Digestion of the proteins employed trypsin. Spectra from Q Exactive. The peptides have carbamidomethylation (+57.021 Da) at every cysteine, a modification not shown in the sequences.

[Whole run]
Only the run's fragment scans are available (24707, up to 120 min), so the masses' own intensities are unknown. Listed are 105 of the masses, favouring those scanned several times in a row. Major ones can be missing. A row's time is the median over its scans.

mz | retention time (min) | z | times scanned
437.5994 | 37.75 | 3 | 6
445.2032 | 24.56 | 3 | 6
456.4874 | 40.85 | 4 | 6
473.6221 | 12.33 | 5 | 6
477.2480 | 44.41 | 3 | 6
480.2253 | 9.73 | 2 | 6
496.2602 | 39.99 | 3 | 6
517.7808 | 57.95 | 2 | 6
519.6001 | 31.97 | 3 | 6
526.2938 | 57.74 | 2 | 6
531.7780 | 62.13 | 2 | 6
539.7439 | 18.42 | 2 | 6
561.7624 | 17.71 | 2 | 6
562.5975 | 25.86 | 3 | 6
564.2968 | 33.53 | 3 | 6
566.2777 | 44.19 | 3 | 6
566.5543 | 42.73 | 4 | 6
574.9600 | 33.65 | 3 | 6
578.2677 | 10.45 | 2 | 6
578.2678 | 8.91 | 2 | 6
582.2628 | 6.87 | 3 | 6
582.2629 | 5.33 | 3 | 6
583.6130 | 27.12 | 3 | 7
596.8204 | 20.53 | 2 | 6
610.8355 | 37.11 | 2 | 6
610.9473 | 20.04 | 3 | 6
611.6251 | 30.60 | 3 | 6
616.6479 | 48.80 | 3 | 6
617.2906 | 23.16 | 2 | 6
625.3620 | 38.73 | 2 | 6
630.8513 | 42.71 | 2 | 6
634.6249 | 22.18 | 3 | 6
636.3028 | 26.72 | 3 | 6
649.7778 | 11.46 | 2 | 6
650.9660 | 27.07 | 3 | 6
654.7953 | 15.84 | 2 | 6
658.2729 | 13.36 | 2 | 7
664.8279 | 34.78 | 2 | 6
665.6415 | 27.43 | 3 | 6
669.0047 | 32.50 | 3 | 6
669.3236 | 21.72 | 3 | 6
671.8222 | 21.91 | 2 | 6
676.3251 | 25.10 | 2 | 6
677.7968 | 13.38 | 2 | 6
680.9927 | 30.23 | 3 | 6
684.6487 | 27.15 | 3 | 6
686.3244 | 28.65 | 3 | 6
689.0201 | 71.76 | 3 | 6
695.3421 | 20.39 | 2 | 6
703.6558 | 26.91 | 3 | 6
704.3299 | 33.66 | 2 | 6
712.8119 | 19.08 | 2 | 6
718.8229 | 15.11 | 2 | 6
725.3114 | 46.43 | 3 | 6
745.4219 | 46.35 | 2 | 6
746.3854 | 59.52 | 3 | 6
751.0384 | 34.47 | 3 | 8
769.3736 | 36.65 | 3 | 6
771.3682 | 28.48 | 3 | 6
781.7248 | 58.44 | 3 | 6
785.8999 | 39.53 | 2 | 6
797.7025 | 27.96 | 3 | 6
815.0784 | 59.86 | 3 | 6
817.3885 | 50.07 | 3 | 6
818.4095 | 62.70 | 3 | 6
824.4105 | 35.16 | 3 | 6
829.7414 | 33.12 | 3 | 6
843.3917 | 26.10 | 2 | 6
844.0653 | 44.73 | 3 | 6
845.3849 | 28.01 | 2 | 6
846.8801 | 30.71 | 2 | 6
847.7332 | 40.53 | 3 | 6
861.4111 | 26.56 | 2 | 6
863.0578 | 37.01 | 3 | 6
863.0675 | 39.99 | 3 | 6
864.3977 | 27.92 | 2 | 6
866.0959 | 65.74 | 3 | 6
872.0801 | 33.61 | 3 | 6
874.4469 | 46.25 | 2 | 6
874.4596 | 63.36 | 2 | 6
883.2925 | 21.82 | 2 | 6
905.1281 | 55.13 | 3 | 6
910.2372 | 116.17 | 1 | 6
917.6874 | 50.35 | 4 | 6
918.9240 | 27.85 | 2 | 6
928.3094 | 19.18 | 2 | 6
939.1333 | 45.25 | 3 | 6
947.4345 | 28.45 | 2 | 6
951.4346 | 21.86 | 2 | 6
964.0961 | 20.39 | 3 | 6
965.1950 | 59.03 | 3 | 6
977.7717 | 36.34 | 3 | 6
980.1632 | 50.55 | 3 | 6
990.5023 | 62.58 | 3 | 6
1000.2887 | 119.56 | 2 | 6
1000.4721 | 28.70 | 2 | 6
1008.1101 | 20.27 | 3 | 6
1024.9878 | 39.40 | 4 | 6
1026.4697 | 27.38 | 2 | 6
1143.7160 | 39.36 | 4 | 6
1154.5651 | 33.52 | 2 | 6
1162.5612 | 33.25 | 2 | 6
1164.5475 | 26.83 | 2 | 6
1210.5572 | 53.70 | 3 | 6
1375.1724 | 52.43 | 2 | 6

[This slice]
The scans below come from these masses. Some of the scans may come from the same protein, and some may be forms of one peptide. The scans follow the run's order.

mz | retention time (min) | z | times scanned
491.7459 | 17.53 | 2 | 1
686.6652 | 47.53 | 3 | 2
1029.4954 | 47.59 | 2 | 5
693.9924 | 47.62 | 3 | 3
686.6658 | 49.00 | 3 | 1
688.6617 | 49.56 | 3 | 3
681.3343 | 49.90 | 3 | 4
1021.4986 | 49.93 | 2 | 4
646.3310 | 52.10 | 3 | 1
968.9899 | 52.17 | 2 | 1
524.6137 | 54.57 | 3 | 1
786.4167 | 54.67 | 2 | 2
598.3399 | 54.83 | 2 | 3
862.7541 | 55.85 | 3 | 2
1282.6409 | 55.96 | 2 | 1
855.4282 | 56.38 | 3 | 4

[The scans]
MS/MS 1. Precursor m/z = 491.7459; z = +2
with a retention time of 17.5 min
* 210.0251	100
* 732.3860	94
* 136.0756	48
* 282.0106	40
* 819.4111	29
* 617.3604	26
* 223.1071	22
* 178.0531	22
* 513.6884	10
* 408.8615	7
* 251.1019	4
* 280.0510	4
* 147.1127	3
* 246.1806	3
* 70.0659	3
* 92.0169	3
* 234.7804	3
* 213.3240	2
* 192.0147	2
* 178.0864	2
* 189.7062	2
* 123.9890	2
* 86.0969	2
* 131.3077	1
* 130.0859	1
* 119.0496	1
Matched peaks: y7 732.3860; Y immonium 136.0756; y8 819.4111; y6 617.3604; a2 223.1071; b2 251.1019; y1 147.1127; y2 246.1806; y1-NH3 130.0859
Shortlist:
- YSDGQSVVK: high

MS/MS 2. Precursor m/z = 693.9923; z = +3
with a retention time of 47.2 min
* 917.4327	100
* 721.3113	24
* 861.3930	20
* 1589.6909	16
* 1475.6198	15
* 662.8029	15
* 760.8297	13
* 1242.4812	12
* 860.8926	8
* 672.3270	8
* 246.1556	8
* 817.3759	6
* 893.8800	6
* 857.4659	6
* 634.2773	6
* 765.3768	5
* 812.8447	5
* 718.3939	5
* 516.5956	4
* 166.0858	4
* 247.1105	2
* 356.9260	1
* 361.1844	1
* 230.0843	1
Matched peaks: none
Shortlist: unidentified

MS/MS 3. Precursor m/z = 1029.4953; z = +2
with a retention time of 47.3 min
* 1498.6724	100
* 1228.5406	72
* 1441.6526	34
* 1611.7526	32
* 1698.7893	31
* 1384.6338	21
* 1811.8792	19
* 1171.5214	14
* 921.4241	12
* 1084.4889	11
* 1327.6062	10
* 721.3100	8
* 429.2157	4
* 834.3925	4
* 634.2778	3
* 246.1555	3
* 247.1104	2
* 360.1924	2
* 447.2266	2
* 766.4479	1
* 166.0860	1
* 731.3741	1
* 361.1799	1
Matched peaks: y16 1498.6724; y12 1228.5406; y15 1441.6526; y17 1611.7526; y18 1698.7893; y14 1384.6338; y19 1811.8792; y11 1171.5214; y9 921.4241; y10 1084.4889; y13 1327.6062; y7 721.3100; b4-H2O 429.2157; y8 834.3925; y6 634.2778; y2 246.1555; b2 247.1104; b3 360.1924; b4 447.2266; b9-CH4SO 766.4479; b8 731.3741; y3 361.1799
Shortlist:
- VM(ox)LSLGGGVGSYSLSSADDAR: very high

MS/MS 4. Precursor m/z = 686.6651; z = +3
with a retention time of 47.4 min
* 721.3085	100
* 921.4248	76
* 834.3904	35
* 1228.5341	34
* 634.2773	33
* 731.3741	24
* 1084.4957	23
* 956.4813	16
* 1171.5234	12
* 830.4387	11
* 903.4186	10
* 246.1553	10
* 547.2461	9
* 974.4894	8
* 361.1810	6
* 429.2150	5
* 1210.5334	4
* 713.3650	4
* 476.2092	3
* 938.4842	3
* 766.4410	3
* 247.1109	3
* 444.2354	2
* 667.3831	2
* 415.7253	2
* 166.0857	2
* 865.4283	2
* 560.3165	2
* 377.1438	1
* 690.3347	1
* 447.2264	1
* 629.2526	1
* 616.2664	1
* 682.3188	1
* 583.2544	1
The same neutral mass as scan 3, at another charge and at about the same time. Recurring here: that scan's y3, y6, y7, y8, y9, y10, y11 and y12.
Matched peaks: y7 721.3085; y9 921.4248; y8 834.3904; y12 1228.5341; y6 634.2773; b8 731.3741; y10 1084.4957; b11-H2O 956.4813; y11 1171.5234; b9 830.4387; y9-H2O 903.4186; y2 246.1553; y5 547.2461; b11 974.4894; y3 361.1810; b4-H2O 429.2150; y12-H2O 1210.5334; b8-H2O 713.3650; y4 476.2092; b9-CH4SO 766.4410; b2 247.1109; b5 560.3165; b4 447.2264; y6-H2O 616.2664
Shortlist:
- VM(ox)LSLGGGVGSYSLSSADDAR: very high

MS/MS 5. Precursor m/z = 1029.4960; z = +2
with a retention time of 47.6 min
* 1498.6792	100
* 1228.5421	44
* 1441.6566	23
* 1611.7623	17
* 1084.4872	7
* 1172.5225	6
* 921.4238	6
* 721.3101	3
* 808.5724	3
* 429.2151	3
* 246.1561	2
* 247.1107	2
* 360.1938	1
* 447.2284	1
Same precursor as scan 3 and at about the same time. The peaks in common include scan 3's y2, y7, y9, y10, y12, y15, y16 and y17.
Matched peaks: y16 1498.6792; y12 1228.5421; y15 1441.6566; y17 1611.7623; y10 1084.4872; y9 921.4238; y7 721.3101; b4-H2O 429.2151; y2 246.1561; b2 247.1107; b3 360.1938; b4 447.2284
Shortlist:
- VM(ox)LSLGGGVGSYSLSSADDAR: very high

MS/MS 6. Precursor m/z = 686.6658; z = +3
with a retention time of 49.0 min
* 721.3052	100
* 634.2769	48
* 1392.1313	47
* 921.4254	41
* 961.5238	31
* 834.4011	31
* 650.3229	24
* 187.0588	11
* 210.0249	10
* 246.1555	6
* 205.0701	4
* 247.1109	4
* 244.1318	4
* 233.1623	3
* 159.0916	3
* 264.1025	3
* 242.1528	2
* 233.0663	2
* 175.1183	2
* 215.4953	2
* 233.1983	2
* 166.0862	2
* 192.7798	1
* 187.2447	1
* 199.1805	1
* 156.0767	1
The same neutral mass as scan 3, at another charge, but 2 min later. Shared peaks include scan 3's b2, y2, y6, y7, y8 and y9.
Matched peaks: y7 721.3052; y6 634.2769; y9 921.4254; y8 834.4011; y2 246.1555; b2 247.1109; y1 175.1183
Shortlist:
- VM(ox)LSLGGGVGSYSLSSADDAR: high

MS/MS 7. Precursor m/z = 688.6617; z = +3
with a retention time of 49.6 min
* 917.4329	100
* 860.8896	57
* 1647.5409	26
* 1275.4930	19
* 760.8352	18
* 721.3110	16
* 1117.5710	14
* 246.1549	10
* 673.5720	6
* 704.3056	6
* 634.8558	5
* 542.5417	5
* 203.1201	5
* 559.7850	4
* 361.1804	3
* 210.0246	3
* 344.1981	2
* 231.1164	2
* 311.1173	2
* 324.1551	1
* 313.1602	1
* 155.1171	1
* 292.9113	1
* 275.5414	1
Matched peaks: y19++ 917.4329; y18++ 860.8896; y16++ 760.8352; y2 246.1549; a2 203.1201; y3 361.1804; b3 344.1981; b2 231.1164
Shortlist:
- VMLSLGGGVGSYSLSSADDAR and a sodium ion in place of a proton (+21.982 Da), position not fixed by the fragments: low

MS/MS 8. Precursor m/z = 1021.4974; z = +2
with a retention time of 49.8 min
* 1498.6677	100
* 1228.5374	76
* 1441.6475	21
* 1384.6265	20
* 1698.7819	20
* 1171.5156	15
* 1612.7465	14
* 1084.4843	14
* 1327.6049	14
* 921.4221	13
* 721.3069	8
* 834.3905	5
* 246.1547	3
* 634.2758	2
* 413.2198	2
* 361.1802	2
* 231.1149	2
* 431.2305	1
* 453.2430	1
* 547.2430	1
Relative to scan 4, this peptide measures about 15.99 Da lighter. Shared peaks include scan 4's y5, y6, y7, y8, y9, y10, y11 and y12. Moved by the same mass: scan 4's b2 to 231.1149, b4 to 431.2305.
Matched peaks: y16 1498.6677; y12 1228.5374; y15 1441.6475; y14 1384.6265; y18 1698.7819; y11 1171.5156; y10 1084.4843; y13 1327.6049; y9 921.4221; y7 721.3069; y8 834.3905; y2 246.1547; y6 634.2758; b4-H2O 413.2198; y3 361.1802; b2 231.1149; b4 431.2305; y5 547.2430
Shortlist:
- VMLSLGGGVGSYSLSSADDAR: very high

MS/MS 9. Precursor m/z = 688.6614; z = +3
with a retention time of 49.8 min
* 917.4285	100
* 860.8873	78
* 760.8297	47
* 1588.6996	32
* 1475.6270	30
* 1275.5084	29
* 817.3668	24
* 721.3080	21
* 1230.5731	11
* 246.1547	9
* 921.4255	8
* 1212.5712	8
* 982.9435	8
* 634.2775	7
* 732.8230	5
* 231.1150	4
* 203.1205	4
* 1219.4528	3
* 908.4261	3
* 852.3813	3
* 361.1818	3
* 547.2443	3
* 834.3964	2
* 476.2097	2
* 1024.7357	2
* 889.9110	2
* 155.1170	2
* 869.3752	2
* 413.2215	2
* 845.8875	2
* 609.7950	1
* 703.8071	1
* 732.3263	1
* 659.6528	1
Matched peaks: none
Shortlist: none found

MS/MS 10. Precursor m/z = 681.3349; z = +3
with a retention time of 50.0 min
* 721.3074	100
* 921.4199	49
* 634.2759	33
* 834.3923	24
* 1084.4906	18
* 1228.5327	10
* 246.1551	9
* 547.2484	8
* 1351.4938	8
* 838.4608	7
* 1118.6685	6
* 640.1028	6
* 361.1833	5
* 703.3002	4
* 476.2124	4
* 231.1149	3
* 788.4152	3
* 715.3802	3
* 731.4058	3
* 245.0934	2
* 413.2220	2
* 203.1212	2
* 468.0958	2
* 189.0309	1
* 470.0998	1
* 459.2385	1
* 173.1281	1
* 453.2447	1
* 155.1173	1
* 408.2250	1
Same neutral mass as scan 8, at another charge and at about the same time. Recurring here: that scan's y3, y5, y6, y7, y8, y9, y10 and y12.
Matched peaks: y7 721.3074; y9 921.4199; y6 634.2759; y8 834.3923; y10 1084.4906; y12 1228.5327; y2 246.1551; y5 547.2484; y3 361.1833; y7-H2O 703.3002; y4 476.2124; b2 231.1149; b8 715.3802; b4-H2O 413.2220; a2 203.1212
Shortlist:
- VMLSLGGGVGSYSLSSADDAR: very high

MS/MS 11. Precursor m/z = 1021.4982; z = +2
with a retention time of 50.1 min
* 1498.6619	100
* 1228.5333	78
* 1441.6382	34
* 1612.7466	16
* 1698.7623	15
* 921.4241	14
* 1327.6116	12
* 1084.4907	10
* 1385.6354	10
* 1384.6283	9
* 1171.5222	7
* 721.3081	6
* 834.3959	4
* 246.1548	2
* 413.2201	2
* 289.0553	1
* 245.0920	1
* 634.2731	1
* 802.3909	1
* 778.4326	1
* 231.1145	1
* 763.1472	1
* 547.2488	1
The same neutral mass as scan 10, at another charge and at about the same time. Shared peaks include scan 10's y2, y5, y6, y7, y8, y9, y10 and y12.
Matched peaks: y16 1498.6619; y12 1228.5333; y15 1441.6382; y18 1698.7623; y9 921.4241; y13 1327.6116; y10 1084.4907; y14 M+1 1385.6354; y14 1384.6283; y11 1171.5222; y7 721.3081; y8 834.3959; y2 246.1548; b4-H2O 413.2201; y6 634.2731; b2 231.1145; y5 547.2488
Shortlist:
- VMLSLGGGVGSYSLSSADDAR: very high

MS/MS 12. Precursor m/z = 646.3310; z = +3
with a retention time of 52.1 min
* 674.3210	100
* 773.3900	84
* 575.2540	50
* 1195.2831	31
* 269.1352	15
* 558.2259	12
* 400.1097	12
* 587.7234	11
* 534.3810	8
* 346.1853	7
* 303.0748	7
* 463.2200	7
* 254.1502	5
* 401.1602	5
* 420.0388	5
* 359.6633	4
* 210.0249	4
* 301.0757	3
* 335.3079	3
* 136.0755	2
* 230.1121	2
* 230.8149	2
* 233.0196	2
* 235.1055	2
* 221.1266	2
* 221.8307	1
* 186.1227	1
Matched peaks: y6 674.3210; y7 773.3900; y5 575.2540; y5-NH3 558.2259; y3 346.1853; b4 463.2200; int. PGV 254.1502; Y immonium 136.0755
Shortlist:
- LDYALFTSPGVVVNDNGR: high

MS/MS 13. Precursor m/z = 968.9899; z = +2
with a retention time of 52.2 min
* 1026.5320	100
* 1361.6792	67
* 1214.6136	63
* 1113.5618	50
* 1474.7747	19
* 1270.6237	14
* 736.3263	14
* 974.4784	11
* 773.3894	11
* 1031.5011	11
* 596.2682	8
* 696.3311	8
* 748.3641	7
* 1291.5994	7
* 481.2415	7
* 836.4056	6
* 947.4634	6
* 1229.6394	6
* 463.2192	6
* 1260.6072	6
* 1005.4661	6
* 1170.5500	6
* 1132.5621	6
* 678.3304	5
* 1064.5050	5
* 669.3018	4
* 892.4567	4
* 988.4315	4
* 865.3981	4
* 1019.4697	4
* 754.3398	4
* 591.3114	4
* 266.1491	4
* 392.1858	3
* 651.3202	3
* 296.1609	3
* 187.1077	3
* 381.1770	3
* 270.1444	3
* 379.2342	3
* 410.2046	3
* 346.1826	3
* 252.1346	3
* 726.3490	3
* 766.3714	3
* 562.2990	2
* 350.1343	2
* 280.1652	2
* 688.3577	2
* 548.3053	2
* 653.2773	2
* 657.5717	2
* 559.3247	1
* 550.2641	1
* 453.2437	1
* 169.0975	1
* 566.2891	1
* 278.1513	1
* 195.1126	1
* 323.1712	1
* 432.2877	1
The same neutral mass as scan 12, at another charge and at about the same time. Recurring here: scan 12's b4, y3 and y7.
Matched peaks: y10 1026.5320; y13 1361.6792; y12 1214.6136; y11 1113.5618; y14 1474.7747; y7 773.3894; b4 463.2192; b3 392.1858; y3 346.1826; int. DYA 350.1343
Shortlist:
- LDYALFTSPGVVVNDNGR: high

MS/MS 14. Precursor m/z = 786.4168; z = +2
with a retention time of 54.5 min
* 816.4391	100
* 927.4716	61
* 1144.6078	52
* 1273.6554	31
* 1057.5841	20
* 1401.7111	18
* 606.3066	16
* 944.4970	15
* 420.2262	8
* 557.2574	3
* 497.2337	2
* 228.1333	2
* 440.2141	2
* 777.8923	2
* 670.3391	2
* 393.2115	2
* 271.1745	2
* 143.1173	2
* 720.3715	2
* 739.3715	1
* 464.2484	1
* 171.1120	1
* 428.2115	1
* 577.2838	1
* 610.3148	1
Matched peaks: y6 816.4391; y7-NH3 927.4716; y9 1144.6078; y10 1273.6554; y8 1057.5841; y12 1401.7111; y4 606.3066; y7 944.4970; y3 420.2262; b6-H2O 497.2337; b3 228.1333; prec-NH3++ 777.8923; int. PLWCL 670.3391; a2 143.1173; b2 171.1120; b5 428.2115; b7-H2O 610.3148
Shortlist:
- GIGAESIQPLWCLK: very high

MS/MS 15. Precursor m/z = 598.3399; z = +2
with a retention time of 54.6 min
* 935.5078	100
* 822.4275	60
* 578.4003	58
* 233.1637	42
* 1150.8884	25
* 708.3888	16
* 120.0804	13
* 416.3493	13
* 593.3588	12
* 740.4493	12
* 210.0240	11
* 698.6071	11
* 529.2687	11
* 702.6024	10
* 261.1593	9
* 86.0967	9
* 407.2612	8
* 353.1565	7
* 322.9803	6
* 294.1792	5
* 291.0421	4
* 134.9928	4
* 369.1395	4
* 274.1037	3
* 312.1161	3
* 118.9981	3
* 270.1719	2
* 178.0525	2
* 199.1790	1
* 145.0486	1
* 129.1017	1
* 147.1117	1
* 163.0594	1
Matched peaks: y8 935.5078; y7 822.4275; a2 233.1637; y6 708.3888; F immonium 120.0804; y5 593.3588; b2 261.1593; L/I immonium 86.0967; y3 407.2612; y2 294.1792; y1-H2O 129.1017; y1 147.1117
Shortlist:
- FIINDSVLFK: very high

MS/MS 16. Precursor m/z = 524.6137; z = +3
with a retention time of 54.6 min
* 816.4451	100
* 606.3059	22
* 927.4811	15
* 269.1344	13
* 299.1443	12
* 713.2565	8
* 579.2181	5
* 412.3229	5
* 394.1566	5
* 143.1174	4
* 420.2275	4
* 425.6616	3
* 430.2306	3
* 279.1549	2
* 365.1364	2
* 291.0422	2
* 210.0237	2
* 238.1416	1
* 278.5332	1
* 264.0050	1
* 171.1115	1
Same neutral mass as scan 14, at another charge and at about the same time. The peaks in common include scan 14's b2, y3, y4 and y6.
Matched peaks: y6 816.4451; y4 606.3059; y7-NH3 927.4811; a2 143.1174; y3 420.2275; b2 171.1115
Shortlist:
- GIGAESIQPLWCLK: high

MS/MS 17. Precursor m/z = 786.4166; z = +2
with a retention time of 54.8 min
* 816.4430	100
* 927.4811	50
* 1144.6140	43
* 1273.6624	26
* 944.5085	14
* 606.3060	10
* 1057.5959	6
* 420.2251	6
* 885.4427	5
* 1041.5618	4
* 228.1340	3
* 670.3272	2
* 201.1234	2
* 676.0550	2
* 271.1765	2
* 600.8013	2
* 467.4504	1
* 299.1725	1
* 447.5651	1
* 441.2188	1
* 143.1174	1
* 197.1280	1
The same precursor as scan 14 and at about the same time. Recurring here: that scan's b3, y3, y4, y6, y7, y8, y9 and y10.
Matched peaks: y6 816.4430; y7-NH3 927.4811; y9 1144.6140; y10 1273.6624; y7 944.5085; y4 606.3060; y8 1057.5959; y3 420.2251; b3 228.1340; int. SI 201.1234; a4 271.1765; b4 299.1725; a2 143.1174
Shortlist:
- GIGAESIQPLWCLK: very high

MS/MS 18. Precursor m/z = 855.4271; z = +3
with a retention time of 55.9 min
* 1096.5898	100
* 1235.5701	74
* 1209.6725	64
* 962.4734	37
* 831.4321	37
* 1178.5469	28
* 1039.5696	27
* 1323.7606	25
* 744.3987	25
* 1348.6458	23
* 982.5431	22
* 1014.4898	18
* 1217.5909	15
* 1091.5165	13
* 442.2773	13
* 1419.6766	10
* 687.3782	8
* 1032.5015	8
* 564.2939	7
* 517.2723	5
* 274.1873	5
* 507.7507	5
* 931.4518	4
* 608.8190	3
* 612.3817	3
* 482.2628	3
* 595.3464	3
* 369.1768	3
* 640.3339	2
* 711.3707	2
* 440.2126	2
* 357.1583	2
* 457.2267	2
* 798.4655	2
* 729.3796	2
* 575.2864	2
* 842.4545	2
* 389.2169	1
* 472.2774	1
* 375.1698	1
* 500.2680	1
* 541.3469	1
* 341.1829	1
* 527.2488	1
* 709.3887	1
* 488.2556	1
Matched peaks: y12 1235.5701; y9 962.4734; y8 831.4321; y11 1178.5469; y7 744.3987; y13 1348.6458; b10-H2O 1014.4898; y24-NH3++ 1217.5909; y10 1091.5165; y14 1419.6766; y6 687.3782; b10 1032.5015; y4 517.2723; y2 274.1873; b9 931.4518; b3-H2O 357.1583; b5 575.2864; y3 389.2169; b3 375.1698; b4 488.2556
Shortlist:
- ITCISPTSATIALGSEMSGGIQDVR: very high

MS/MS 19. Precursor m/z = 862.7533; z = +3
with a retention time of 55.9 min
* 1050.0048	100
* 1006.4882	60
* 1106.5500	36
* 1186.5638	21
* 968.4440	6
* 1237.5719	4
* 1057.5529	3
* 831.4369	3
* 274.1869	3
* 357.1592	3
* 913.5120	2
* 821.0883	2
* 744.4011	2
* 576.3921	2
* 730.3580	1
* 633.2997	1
Matched peaks: y21++ 1050.0048; y20++ 1006.4882; y22++ 1106.5500; y23++ 1186.5638; y8 831.4369; y2 274.1869; b3-H2O 357.1592; y7 744.4011
Shortlist:
- ITCISPTSATIALGSEMSGGIQDVR + a sodium ion in place of a proton (+21.982 Da) (site open): low

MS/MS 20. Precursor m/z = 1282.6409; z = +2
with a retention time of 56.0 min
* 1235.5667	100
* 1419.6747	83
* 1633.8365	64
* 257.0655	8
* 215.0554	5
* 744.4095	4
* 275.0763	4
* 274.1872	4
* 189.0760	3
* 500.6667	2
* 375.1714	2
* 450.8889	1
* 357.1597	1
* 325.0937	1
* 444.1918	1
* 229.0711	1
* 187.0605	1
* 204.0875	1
The same neutral mass as scan 18, in a different charge state and at about the same time. Recurring here: scan 18's b3, y2, y7, y12 and y14.
Matched peaks: y12 1235.5667; y14 1419.6747; y16 1633.8365; y7 744.4095; y2 274.1872; b3 375.1714; b3-H2O 357.1597
Shortlist:
- ITCISPTSATIALGSEMSGGIQDVR: high

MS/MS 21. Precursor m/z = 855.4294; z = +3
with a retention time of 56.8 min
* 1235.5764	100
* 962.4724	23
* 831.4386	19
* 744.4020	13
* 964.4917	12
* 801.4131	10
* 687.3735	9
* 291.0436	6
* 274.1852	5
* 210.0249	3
Same neutral mass as scan 20, at another charge. The peaks in common include that scan's y2, y7 and y12.
Matched peaks: y12 1235.5764; y9 962.4724; y8 831.4386; y7 744.4020; y6 687.3735; y2 274.1852
Shortlist:
- ITCISPTSATIALGSEMSGGIQDVR: high

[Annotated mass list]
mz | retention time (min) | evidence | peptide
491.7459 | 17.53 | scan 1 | YSDGQSVVK
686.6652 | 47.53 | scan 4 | VM(ox)LSLGGGVGSYSLSSADDAR
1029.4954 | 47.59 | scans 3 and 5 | VM(ox)LSLGGGVGSYSLSSADDAR
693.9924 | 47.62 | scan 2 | unknown
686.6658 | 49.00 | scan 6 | VM(ox)LSLGGGVGSYSLSSADDAR
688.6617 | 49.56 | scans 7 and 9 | VMLSLGGGVGSYSLSSADDAR plus a sodium ion in place of a proton (+21.982 Da), site not determined (only a guess)
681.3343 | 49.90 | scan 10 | VMLSLGGGVGSYSLSSADDAR
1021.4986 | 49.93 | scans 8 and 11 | VMLSLGGGVGSYSLSSADDAR
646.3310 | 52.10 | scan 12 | LDYALFTSPGVVVNDNGR
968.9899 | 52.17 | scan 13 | LDYALFTSPGVVVNDNGR
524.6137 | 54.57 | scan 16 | GIGAESIQPLWCLK
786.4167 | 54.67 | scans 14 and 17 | GIGAESIQPLWCLK
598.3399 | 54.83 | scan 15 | FIINDSVLFK
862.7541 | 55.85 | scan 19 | ITCISPTSATIALGSEMSGGIQDVR with a sodium ion in place of a proton (+21.982 Da) (unlocalised) (only a guess)
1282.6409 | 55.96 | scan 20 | ITCISPTSATIALGSEMSGGIQDVR
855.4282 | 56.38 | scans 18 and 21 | ITCISPTSATIALGSEMSGGIQDVR